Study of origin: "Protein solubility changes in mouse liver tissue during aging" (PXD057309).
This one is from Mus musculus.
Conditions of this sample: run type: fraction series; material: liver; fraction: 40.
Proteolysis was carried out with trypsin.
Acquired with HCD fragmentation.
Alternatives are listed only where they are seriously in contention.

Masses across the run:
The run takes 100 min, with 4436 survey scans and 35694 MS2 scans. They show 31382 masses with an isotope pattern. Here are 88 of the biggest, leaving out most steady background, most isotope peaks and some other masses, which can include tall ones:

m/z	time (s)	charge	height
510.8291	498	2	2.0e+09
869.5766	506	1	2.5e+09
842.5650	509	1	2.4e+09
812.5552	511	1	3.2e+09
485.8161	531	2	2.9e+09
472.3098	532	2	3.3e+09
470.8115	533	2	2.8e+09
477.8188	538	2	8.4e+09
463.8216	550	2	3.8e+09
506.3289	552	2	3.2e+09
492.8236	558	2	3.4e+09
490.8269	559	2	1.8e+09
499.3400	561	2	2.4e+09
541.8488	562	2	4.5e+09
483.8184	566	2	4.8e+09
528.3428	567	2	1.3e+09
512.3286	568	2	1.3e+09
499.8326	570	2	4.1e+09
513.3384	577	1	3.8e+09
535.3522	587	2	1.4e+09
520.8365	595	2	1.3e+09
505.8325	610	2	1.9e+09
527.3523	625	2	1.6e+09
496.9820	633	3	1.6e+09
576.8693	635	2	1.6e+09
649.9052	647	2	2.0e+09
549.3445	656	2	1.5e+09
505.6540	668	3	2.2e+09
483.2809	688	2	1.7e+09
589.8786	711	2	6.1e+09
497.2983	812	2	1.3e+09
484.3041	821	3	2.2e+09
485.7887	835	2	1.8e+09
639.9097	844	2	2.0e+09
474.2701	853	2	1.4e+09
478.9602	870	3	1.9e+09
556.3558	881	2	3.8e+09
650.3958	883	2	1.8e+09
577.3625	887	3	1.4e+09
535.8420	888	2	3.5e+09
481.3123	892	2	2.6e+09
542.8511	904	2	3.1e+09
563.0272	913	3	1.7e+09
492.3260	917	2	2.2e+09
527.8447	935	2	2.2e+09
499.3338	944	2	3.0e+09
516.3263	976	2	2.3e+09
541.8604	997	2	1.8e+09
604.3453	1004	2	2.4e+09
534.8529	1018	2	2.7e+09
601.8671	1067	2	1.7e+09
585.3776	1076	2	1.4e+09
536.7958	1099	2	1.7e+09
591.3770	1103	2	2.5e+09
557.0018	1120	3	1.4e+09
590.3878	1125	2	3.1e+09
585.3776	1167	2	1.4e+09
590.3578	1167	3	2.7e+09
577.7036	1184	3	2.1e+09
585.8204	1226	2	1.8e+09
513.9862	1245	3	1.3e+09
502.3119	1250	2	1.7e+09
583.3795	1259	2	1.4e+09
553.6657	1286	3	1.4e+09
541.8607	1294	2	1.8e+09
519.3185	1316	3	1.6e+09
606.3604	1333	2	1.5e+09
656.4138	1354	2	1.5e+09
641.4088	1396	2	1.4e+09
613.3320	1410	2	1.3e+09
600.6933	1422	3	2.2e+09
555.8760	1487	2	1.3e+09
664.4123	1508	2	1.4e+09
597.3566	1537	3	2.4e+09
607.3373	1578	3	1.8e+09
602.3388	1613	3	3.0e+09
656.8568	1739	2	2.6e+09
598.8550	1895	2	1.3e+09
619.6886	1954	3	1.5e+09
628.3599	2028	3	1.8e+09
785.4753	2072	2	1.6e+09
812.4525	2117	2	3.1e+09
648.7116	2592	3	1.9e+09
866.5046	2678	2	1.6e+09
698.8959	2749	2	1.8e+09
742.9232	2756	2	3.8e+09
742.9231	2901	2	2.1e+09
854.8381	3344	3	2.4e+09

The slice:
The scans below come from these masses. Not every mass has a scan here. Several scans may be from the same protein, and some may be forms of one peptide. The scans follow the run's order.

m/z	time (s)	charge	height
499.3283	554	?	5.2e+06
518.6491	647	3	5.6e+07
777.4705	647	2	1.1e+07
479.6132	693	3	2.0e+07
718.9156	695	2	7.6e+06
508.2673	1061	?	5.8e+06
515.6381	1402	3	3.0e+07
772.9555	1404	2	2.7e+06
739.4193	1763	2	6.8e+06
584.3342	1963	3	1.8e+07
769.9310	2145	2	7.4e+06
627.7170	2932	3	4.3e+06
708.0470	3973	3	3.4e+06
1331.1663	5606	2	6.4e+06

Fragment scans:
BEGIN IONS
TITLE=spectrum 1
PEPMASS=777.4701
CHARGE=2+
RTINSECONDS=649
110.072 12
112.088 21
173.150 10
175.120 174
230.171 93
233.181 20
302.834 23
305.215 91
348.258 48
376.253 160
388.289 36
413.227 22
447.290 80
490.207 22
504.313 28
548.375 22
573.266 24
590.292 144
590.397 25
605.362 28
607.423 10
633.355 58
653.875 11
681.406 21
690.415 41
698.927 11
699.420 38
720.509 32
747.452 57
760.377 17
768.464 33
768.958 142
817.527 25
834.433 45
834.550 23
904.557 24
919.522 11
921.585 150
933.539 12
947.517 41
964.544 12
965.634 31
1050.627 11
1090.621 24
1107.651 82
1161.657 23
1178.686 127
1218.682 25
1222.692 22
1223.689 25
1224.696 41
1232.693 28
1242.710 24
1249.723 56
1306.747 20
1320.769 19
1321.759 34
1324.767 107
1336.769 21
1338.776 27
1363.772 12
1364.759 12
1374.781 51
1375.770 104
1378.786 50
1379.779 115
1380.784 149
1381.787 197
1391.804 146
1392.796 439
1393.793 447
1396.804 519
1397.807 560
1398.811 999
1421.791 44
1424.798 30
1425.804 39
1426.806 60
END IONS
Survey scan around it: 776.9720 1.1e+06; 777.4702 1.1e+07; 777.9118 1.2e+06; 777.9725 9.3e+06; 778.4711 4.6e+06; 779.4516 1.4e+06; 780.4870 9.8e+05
Annotation: 175.120 is y(1) +R | 607.423 is y(2) +K(tmtpro) | 720.509 is y(3) +L | 834.550 is y(4) +N | 921.585 is y(5) +S | 1050.627 is y(6) +E | 1107.651 is y(7) +G | 1178.686 is y(8) +A | 376.253 is b(1) +(tmtpro)-A | 447.290 is b(2) +A | 504.313 is b(3) +G | 633.355 is b(4) +E | 834.433 is b(6) +SN | 947.517 is b(7) +L | 690.415 is b(8)(2+) +K(tmtpro) | 590.397 is y(2)-17 | 817.527 is y(4)-17 | 904.557 is y(5)-17 | 1090.621 is y(7)-17 | 1161.657 is y(8)-17 | 681.406 is b(8)-18(2+) | 348.258 is a(1) | 605.362 is a(4) | 919.522 is a(7) | 768.464 is p-18(2+) | 768.958 is p-17(2+) | 112.088 is imm R-17 | 305.215 is cleaved tag
Sequence: (tmtpro)-AAGESNLK(tmtpro)R (prob. 0.99)

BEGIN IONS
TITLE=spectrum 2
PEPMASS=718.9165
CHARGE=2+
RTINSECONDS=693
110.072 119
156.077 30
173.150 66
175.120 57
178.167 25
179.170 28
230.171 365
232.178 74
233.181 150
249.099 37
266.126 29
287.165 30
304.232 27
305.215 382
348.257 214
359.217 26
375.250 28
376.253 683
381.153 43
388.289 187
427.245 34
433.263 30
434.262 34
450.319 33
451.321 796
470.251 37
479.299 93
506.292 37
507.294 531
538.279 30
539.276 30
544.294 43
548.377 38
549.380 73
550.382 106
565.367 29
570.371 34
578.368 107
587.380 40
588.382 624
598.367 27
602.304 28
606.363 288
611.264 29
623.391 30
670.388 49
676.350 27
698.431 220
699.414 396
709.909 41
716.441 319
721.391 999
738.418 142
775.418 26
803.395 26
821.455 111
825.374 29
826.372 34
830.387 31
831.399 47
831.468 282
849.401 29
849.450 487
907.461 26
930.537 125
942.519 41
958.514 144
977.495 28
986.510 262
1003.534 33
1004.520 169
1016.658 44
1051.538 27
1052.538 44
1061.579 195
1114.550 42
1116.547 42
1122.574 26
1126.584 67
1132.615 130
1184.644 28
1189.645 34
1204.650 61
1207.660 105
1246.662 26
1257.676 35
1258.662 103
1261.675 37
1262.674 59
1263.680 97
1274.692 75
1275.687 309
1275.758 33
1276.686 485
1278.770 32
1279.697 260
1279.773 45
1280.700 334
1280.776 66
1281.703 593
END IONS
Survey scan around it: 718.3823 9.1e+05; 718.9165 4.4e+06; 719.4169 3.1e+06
Annotation: 451.321 is y(1) +K(tmtpro) | 588.382 is y(2) +H | 716.441 is y(3) +Q | 831.468 is y(4) +D | 930.537 is y(5) +V | 1061.579 is y(6) +M | 376.253 is b(1) +(tmtpro)-A | 507.294 is b(2) +M | 606.363 is b(3) +V | 721.391 is b(4) +D | 849.450 is b(5) +Q | 986.510 is b(6) +H | 570.371 is y(2)-18 | 698.431 is y(3)-18 | 699.414 is y(3)-17 | 348.257 is a(1) | 479.299 is a(2) | 578.368 is a(3) | 821.455 is a(5) | 958.514 is a(6) | 709.909 is p-18(2+) | 266.126 is internal QH | 381.153 is internal DQH | 110.072 is imm H | 305.215 is cleaved tag
Sequence: (tmtpro)-AMVDQHK(tmtpro) (prob. 0.99)

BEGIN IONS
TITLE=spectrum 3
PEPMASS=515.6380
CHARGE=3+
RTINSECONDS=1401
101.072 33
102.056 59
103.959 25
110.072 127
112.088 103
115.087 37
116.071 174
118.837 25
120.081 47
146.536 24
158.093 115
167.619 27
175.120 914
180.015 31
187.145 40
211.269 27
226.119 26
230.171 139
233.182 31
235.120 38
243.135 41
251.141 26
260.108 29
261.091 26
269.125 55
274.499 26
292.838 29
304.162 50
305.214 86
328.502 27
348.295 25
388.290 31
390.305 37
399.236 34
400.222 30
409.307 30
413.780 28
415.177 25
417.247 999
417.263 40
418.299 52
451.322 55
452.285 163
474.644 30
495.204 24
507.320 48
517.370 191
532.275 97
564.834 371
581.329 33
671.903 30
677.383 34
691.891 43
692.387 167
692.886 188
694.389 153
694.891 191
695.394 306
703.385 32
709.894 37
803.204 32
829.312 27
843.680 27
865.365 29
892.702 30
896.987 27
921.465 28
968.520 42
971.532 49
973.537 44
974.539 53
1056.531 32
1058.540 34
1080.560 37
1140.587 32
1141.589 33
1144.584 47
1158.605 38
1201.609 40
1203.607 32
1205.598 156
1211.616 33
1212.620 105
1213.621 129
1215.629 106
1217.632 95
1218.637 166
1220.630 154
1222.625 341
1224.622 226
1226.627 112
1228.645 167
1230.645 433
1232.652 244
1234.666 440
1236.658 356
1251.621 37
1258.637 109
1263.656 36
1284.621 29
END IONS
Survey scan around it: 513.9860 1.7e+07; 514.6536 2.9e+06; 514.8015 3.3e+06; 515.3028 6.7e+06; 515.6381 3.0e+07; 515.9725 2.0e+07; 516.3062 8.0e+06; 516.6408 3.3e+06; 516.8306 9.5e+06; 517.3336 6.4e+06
Annotation: 175.120 is y(1) +R | 304.162 is y(2) +E | 417.247 is y(3) +L | 532.275 is y(4) +D | 452.285 is b(1) +(tmtpro)-F | 581.329 is b(2) +E | 507.320 is b(3)(2+) +K(tmtpro) | 564.834 is b(4)(2+) +D | 158.093 is y(1)-17 | 399.236 is y(3)-18 | 400.222 is y(3)-17 | 677.383 is b(6)-17(2+) | 102.056 is imm E | 112.088 is imm R-17 | 120.081 is imm F | 305.214 is cleaved tag
Sequence: (tmtpro)-FEK(tmtpro)DLER (prob. 0.99)

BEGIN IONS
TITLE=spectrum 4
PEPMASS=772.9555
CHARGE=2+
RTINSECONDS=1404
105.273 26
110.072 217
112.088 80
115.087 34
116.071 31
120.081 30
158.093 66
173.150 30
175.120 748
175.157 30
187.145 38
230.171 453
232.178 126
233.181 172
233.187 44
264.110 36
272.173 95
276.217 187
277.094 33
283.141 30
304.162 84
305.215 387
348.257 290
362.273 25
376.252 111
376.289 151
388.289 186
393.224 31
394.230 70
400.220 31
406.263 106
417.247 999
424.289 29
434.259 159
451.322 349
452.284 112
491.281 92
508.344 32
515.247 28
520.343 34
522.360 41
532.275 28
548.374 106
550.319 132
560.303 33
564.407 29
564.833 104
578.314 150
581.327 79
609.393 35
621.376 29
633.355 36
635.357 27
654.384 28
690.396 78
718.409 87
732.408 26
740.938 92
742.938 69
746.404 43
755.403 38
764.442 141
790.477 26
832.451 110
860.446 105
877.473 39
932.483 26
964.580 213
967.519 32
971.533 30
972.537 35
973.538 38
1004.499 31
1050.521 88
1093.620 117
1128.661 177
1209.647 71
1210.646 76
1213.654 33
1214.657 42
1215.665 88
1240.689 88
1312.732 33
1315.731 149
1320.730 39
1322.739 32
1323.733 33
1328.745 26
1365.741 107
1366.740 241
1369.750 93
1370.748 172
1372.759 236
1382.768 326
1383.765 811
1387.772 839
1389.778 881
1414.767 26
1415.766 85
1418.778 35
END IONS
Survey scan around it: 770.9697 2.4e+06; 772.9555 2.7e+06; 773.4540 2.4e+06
The same neutral mass as scan 3, at another charge and at about the same time. The peaks in common include scan 3's b(1), b(2), b(4)(2+), y(1), y(2), y(3) and y(4).
Annotation: 175.120 is y(1) +R | 304.162 is y(2) +E | 417.247 is y(3) +L | 532.275 is y(4) +D | 964.580 is y(5) +K(tmtpro) | 1093.620 is y(6) +E | 452.284 is b(1) +(tmtpro)-F | 581.327 is b(2) +E | 1128.661 is b(4) +K(tmtpro)D | 564.833 is b(4)(2+) | 621.376 is b(5)(2+) +L | 158.093 is y(1)-17 | 400.220 is y(3)-17 | 515.247 is y(4)-17 | 424.289 is a(1) | 764.442 is p-17(2+) | 112.088 is imm R-17 | 120.081 is imm F | 305.215 is cleaved tag
Sequence: (tmtpro)-FEK(tmtpro)DLER (prob. 0.99)

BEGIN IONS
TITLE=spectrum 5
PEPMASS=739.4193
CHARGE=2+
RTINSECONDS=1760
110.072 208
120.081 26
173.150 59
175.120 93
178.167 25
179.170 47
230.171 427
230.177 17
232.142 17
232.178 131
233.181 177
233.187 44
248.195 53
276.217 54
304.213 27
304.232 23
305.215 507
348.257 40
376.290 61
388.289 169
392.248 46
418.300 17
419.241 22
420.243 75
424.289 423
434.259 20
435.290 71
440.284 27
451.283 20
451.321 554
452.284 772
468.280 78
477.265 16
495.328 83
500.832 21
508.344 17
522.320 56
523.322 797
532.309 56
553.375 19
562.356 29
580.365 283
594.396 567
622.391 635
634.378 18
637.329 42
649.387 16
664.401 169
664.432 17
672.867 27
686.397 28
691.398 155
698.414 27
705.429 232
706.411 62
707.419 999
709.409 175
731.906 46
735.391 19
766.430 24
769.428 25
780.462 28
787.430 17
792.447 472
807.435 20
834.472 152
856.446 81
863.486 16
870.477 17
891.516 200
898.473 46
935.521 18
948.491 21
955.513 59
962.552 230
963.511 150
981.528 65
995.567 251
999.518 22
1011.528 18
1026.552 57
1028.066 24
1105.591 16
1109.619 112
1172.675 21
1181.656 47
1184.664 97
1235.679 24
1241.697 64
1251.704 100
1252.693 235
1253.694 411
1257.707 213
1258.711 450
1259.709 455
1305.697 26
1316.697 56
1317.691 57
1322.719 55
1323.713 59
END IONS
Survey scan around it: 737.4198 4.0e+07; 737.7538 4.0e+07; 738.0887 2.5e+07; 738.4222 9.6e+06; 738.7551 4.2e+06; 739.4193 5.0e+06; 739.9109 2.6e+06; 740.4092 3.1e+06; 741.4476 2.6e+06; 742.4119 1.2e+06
Annotation: 451.321 is y(1) +K(tmtpro) | 580.365 is y(2) +E | 709.409 is y(3) +E | 856.446 is y(4) +M(ox) | 955.513 is y(5) +V | 1026.552 is y(6) +A | 452.284 is b(1) +(tmtpro)-F | 523.322 is b(2) +A | 622.391 is b(3) +V | 769.428 is b(4) +M(ox) | 898.473 is b(5) +E | 562.356 is y(2)-18 | 691.398 is y(3)-18 | 792.447 is y(4)-64 | 891.516 is y(5)-64 | 962.552 is y(6)-64 | 705.429 is b(4)-64 | 834.472 is b(5)-64 | 963.511 is b(6)-64 | 424.289 is a(1) | 495.328 is a(2) | 594.396 is a(3) | 870.477 is a(5) | 707.419 is p-64(2+) | 120.081 is imm F | 305.215 is cleaved tag
Sequence: (tmtpro)-FAVM(ox)EEK(tmtpro) (prob. 0.99)

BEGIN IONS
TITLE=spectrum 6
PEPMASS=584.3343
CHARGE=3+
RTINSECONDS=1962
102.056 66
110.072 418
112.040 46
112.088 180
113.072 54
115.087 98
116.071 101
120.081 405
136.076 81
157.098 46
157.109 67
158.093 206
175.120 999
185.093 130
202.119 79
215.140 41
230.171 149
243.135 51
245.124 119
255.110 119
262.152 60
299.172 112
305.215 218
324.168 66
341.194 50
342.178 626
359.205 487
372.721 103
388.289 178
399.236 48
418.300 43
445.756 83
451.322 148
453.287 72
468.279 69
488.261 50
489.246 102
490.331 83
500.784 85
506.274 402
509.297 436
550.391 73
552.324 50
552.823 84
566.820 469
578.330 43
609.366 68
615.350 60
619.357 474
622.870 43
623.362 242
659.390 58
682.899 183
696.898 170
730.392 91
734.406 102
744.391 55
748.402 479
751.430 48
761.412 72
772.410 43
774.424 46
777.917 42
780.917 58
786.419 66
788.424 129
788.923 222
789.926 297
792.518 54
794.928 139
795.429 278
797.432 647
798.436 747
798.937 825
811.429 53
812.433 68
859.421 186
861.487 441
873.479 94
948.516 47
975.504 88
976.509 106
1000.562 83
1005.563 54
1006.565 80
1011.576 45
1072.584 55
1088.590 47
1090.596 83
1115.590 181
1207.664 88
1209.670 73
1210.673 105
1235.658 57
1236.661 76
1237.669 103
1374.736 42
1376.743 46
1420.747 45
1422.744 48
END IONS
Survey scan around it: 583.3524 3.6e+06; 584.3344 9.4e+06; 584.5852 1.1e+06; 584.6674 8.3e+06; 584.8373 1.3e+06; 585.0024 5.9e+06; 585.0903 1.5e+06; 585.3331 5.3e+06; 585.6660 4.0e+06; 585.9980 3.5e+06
Annotation: 175.120 is y(1) +R | 262.152 is y(2) +S | 359.205 is y(3) +P | 506.274 is y(4) +F | 619.357 is y(5) +I | 748.402 is y(6) +E | 861.487 is y(7) +I | 509.297 is y(8)(2+) +R | 734.406 is b(4) | 445.756 is b(5)(2+) +R | 566.820 is b(7)(2+) +IE | 623.362 is b(8)(2+) +I | 696.898 is b(9)(2+) +F | 157.109 is y(1)-18 | 158.093 is y(1)-17 | 245.124 is y(2)-17 | 341.194 is y(3)-18 | 342.178 is y(3)-17 | 488.261 is y(4)-18 | 489.246 is y(4)-17 | 730.392 is y(6)-18 | 1000.562 is y(8)-17 | 500.784 is y(8)-17(2+) | 873.479 is b(5)-17 | 102.056 is a(1) | 578.330 is p-18(3+) | 157.098 is internal PS-28 | 185.093 is internal PS | 215.140 is internal IE-28 | 243.135 is internal IE | 399.236 is internal RIE | 490.331 is internal GK(tmtpro) | 112.088 is imm R-17 | 120.081 is imm F | 305.215 is cleaved tag
Sequence: (ac)-SGK(tmtpro)DRIEIFPSR (prob. 0.99)

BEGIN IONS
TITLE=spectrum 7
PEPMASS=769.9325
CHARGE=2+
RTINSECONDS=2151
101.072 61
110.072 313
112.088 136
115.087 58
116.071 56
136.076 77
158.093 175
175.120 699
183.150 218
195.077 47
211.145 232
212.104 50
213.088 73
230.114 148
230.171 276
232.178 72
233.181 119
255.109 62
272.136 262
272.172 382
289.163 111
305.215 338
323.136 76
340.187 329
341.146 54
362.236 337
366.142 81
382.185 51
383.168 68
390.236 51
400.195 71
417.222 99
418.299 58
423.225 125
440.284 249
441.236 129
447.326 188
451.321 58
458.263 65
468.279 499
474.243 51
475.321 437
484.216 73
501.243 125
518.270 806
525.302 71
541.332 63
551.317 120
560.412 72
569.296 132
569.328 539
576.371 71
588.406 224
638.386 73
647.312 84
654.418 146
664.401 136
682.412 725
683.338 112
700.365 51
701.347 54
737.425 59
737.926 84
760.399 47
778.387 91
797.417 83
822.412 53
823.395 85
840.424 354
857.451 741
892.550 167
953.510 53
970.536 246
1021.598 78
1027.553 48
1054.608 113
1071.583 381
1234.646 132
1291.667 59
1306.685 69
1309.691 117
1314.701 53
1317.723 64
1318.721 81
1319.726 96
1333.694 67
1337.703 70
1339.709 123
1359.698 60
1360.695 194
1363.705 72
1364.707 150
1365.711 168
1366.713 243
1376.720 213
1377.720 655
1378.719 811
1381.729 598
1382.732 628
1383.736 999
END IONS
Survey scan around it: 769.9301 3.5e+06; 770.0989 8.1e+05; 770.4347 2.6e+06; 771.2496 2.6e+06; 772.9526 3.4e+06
Annotation: 175.120 is y(1) +R | 289.163 is y(2) +N | 417.222 is y(3) +Q | 518.270 is y(4) +T | 647.312 is y(5) +E | 760.399 is y(6) +L | 857.451 is y(7) +P | 970.536 is y(8) +L | 1071.583 is y(9) +T | 468.279 is b(1) +(tmtpro)-Y | 569.328 is b(2) +T | 682.412 is b(3) +L | 892.550 is b(5) +PL | 1021.598 is b(6) +E | 158.093 is y(1)-17 | 272.136 is y(2)-17 | 400.195 is y(3)-17 | 501.243 is y(4)-17 | 840.424 is y(7)-17 | 953.510 is y(8)-17 | 551.317 is b(2)-18 | 664.401 is b(3)-18 | 440.284 is a(1) | 541.332 is a(2) | 654.418 is a(3) | 340.187 is internal PLE | 441.236 is internal PLET | 569.296 is internal PLETQ | 683.338 is internal PLETQN | 101.072 is imm Q | 112.088 is imm R-17 | 136.076 is imm Y | 305.215 is cleaved tag
Sequence: (tmtpro)-YTLPLETQNR (prob. 0.99)

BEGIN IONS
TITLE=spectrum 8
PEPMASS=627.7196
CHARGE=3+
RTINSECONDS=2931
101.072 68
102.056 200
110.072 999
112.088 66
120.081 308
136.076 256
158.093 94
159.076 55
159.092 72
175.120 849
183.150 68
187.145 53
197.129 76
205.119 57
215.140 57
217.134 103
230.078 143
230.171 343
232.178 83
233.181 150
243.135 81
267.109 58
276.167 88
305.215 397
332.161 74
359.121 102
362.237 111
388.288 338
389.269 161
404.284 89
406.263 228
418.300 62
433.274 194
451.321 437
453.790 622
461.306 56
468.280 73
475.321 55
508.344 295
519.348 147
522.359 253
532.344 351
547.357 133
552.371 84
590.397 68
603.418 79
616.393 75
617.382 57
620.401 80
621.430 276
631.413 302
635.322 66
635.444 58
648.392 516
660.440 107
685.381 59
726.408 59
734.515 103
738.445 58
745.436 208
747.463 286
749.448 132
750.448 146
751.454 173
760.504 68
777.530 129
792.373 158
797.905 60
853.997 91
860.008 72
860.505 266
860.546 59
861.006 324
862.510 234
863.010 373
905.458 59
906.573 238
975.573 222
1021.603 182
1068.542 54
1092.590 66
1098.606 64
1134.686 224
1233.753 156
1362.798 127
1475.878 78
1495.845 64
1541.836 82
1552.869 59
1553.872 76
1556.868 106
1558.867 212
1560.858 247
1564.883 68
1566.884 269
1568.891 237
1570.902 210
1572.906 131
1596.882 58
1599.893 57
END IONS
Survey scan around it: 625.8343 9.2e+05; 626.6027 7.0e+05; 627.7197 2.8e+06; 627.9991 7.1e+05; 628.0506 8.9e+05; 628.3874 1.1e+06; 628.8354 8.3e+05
Annotation: 175.120 is y(1) +R | 777.530 is y(4) +GLK(tmtpro) | 389.269 is y(4)(2+) | 906.573 is y(5) +E | 453.790 is y(5)(2+) | 1021.603 is y(6) +D | 1134.686 is y(7) +I | 1233.753 is y(8) +V | 617.382 is y(8)(2+) | 1362.798 is y(9) +E | 1475.878 is y(10) +L | 738.445 is y(10)(2+) | 406.263 is b(1) +(tmtpro)-T | 519.348 is b(2) +L | 648.392 is b(3) +E | 747.463 is b(4) +V | 860.546 is b(5) +I | 975.573 is b(6) +D | 158.093 is y(1)-17 | 590.397 is y(2)-17 | 760.504 is y(4)-17 | 620.401 is a(3) | 603.418 is internal GLK(tmtpro) | 102.056 is imm E | 112.088 is imm R-17 | 305.215 is cleaved tag
Sequence: (tmtpro)-TLEVIDEGLK(tmtpro)R (prob. 0.99)

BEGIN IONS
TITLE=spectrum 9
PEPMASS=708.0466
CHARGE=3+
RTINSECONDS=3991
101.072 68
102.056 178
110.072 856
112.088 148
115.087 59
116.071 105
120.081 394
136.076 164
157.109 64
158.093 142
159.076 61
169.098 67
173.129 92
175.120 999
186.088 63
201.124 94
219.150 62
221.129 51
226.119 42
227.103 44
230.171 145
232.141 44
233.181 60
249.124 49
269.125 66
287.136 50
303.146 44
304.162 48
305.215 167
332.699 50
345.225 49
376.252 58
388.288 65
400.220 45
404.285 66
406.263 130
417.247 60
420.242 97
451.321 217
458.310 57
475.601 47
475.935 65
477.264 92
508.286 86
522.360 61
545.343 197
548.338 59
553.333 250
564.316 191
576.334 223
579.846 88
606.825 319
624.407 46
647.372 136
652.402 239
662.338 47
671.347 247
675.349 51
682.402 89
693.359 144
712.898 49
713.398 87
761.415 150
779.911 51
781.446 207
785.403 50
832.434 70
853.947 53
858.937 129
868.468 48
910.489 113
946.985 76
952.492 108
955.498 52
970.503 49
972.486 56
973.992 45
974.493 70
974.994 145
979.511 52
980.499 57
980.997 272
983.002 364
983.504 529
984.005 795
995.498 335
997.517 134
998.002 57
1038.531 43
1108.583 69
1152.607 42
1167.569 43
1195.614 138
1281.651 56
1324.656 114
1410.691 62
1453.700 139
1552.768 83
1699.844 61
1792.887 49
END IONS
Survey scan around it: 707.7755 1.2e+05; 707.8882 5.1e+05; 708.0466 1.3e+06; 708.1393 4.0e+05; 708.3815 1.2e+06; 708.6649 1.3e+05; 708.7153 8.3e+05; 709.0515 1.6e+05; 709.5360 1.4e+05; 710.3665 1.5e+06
Annotation: 175.120 is y(1) +R | 304.162 is y(2) +E | 417.247 is y(3) +L | 564.316 is y(4) +F | 693.359 is y(5) +E | 606.825 is y(9)(2+) | 671.347 is y(10)(2+) +E | 785.403 is y(12)(2+) +VE | 858.937 is y(13)(2+) +F | 406.263 is b(1) +(tmtpro)-T | 553.333 is b(2) +F | 652.402 is b(3) +V | 781.446 is b(4) +E | 910.489 is b(5) +E | 997.517 is b(6) +S | 779.911 is b(10)(2+) | 157.109 is y(1)-18 | 158.093 is y(1)-17 | 287.136 is y(2)-17 | 400.220 is y(3)-17 | 675.349 is y(5)-18 | 832.434 is y(6)-17 | 995.498 is y(7)-17 | 1108.583 is y(8)-17 | 1195.614 is y(9)-17 | 1324.656 is y(10)-17 | 662.338 is y(10)-18(2+) | 1453.700 is y(11)-17 | 1552.768 is y(12)-17 | 1699.844 is y(13)-17 | 979.511 is b(6)-18 | 624.407 is a(3) | 173.129 is internal SI-28 | 201.124 is internal SI | 102.056 is imm E | 112.088 is imm R-17 | 120.081 is imm F | 136.076 is imm Y | 305.215 is cleaved tag
Sequence: (tmtpro)-TFVEESIYREFLER (prob. 0.99)

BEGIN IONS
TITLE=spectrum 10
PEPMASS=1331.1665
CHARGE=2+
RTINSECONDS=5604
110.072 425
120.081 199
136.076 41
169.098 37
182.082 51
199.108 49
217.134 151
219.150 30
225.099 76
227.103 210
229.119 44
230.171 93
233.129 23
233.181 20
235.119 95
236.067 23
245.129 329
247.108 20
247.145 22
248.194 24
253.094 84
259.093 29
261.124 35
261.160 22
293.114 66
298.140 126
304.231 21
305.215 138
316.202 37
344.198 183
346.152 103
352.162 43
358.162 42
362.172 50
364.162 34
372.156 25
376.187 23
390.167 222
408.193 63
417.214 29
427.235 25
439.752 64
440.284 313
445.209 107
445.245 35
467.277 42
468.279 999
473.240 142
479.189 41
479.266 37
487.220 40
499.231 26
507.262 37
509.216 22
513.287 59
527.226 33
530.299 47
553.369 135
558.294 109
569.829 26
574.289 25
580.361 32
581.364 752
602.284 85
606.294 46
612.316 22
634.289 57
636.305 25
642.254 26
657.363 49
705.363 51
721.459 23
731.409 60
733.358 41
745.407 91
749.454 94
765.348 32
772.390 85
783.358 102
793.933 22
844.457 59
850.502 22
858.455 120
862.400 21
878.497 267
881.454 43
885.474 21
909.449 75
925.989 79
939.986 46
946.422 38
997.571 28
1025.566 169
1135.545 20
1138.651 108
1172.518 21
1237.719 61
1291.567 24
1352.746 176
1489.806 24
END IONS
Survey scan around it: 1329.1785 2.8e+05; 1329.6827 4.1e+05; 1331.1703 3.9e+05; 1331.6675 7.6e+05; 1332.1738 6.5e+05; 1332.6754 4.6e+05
Annotation: 182.082 is y(1) +Y | 783.358 is y(6) | 946.422 is y(7) +Y | 1172.518 is y(9) +PE | 468.279 is b(1) +(tmtpro)-Y | 581.364 is b(2) +L | 749.454 is b(4) +PA | 878.497 is b(5) +E | 1025.566 is b(6) +F | 1138.651 is b(7) +L | 1237.719 is b(8) +V | 1352.746 is b(9) +D | 1489.806 is b(10) +H | 745.407 is b(10)(2+) | 793.933 is b(11)(2+) +P | 858.455 is b(12)(2+) +E | 939.986 is b(13)(2+) +Y | 293.114 is y(2)-18 | 765.348 is y(6)-18 | 1291.567 is y(10)-18 | 440.284 is a(1) | 553.369 is a(2) | 721.459 is a(4) | 850.502 is a(5) | 997.571 is a(6) | 169.098 is internal PA | 199.108 is internal PE-28 | 217.134 is internal PF-28 | 219.150 is internal FV-28 | 225.099 is internal DH-28 | 227.103 is internal PE | 229.119 is internal VE | 233.129 is internal YP-28 | 235.119 is internal HP | 245.129 is internal PF | 247.145 is internal FV | 253.094 is internal DH | 259.093 is internal EE | 261.124 is internal YP | 261.160 is internal FL | 298.140 is internal PAE | 344.198 is internal PFV | 346.152 is internal HPE-18 | 352.162 is internal VDH | 358.162 is internal VEE | 364.162 is internal HPE | 372.156 is internal PEY-18 | 376.187 is internal FVE | 390.167 is internal PEY | 408.193 is internal YPF | 445.209 is internal PAEF | 473.240 is internal PFVE | 479.189 is internal DHPE | 487.220 is internal PEYP | 507.262 is internal YPFV | 527.226 is internal HPEY | 558.294 is internal PAEFL | 602.284 is internal PFVEE | 634.289 is internal PEYPF | 657.363 is internal PAEFLV | 733.358 is internal PEYPFV | 110.072 is imm H | 120.081 is imm F | 136.076 is imm Y | 305.215 is cleaved tag
Sequence: (tmtpro)-YLPAEFLVDHPEYPFVEEY (prob. 0.99)

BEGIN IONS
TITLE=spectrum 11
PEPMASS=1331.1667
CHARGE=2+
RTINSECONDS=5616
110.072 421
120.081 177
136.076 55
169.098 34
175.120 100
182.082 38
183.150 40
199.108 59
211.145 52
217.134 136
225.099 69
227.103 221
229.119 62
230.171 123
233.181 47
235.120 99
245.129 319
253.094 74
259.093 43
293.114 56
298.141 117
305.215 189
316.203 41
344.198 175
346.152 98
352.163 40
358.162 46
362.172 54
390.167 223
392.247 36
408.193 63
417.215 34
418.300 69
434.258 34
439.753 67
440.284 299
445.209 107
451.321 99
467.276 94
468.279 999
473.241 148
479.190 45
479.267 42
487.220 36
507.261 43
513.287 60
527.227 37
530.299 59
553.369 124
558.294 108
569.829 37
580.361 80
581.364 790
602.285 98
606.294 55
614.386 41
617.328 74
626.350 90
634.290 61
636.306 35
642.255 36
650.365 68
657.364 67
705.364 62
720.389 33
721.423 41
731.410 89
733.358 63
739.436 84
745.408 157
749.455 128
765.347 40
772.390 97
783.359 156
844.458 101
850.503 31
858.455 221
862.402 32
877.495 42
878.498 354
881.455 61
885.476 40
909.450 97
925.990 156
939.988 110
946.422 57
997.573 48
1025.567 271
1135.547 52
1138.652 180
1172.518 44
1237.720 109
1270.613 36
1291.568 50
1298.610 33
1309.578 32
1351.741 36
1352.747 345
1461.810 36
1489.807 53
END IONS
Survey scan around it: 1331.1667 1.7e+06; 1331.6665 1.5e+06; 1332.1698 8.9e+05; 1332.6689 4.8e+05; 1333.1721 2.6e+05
Same precursor as scan 10 and at about the same time. Shared peaks include scan 10's b(10), b(10)(2+), b(12)(2+), b(13)(2+), y(1), y(6), y(7) and y(9).
Annotation: 182.082 is y(1) +Y | 783.359 is y(6) | 946.422 is y(7) +Y | 1172.518 is y(9) +PE | 1309.578 is y(10) +H | 468.279 is b(1) +(tmtpro)-Y | 581.364 is b(2) +L | 749.455 is b(4) +PA | 878.498 is b(5) +E | 1025.567 is b(6) +F | 1138.652 is b(7) +L | 1237.720 is b(8) +V | 1352.747 is b(9) +D | 1489.807 is b(10) +H | 745.408 is b(10)(2+) | 858.455 is b(12)(2+) +PE | 939.988 is b(13)(2+) +Y | 293.114 is y(2)-18 | 765.347 is y(6)-18 | 1291.568 is y(10)-18 | 440.284 is a(1) | 553.369 is a(2) | 850.503 is a(5) | 997.573 is a(6) | 1461.810 is a(10) | 169.098 is internal PA | 183.150 is internal LP-28 | 199.108 is internal PE-28 | 211.145 is internal LP | 217.134 is internal PF-28 | 225.099 is internal DH-28 | 227.103 is internal PE | 229.119 is internal VE | 235.120 is internal HP | 245.129 is internal PF | 253.094 is internal DH | 259.093 is internal EE | 298.141 is internal PAE | 344.198 is internal PFV | 352.163 is internal VDH | 358.162 is internal VEE | 390.167 is internal PEY | 408.193 is internal YPF | 445.209 is internal PAEF | 473.241 is internal PFVE | 479.190 is internal DHPE | 487.220 is internal PEYP | 507.261 is internal YPFV | 527.227 is internal HPEY | 558.294 is internal PAEFL | 602.285 is internal PFVEE | 634.290 is internal PEYPF | 657.364 is internal PAEFLV | 733.358 is internal PEYPFV | 110.072 is imm H | 120.081 is imm F | 136.076 is imm Y | 305.215 is cleaved tag
Sequence: (tmtpro)-YLPAEFLVDHPEYPFVEEY (prob. 0.99)

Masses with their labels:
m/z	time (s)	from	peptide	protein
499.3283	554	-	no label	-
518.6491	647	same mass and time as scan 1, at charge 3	(tmtpro)-AAGESNLK(tmtpro)R	Aldh1b1
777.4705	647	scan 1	(tmtpro)-AAGESNLK(tmtpro)R	Aldh1b1
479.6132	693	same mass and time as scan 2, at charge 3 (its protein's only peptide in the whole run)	(tmtpro)-AMVDQHK(tmtpro)	Gldc (rests on one peptide)
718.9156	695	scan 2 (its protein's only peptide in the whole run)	(tmtpro)-AMVDQHK(tmtpro)	Gldc (rests on one peptide)
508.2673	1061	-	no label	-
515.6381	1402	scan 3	(tmtpro)-FEK(tmtpro)DLER	Atp6v1d
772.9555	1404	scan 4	(tmtpro)-FEK(tmtpro)DLER	Atp6v1d
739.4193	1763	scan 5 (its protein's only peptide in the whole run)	(tmtpro)-FAVM(ox)EEK(tmtpro)	Cyp4v2 (rests on one peptide)
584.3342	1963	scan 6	(ac)-SGK(tmtpro)DRIEIFPSR	Atp6v1d
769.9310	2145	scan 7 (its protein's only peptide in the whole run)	(tmtpro)-YTLPLETQNR	Tom1l1 (rests on one peptide)
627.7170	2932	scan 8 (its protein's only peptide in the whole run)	(tmtpro)-TLEVIDEGLK(tmtpro)R	Mettl18 (rests on one peptide)
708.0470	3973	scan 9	(tmtpro)-TFVEESIYREFLER	Aldh1b1
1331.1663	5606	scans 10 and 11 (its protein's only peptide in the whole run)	(tmtpro)-YLPAEFLVDHPEYPFVEEY	Akr1c13 (rests on one peptide)

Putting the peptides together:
- Scans 1 and 9: 2 peptides of Aldehyde dehydrogenase X, mitochondrial (Aldh1b1, Q9CZS1). These scans cover residues 275-283 and 327-340 of its 519 residues.
- Scans 3, 4 and 6: 2 peptides of V-type proton ATPase subunit D (Atp6v1d, P57746). These scans cover residues 2-13 and 216-222 of its 247 residues.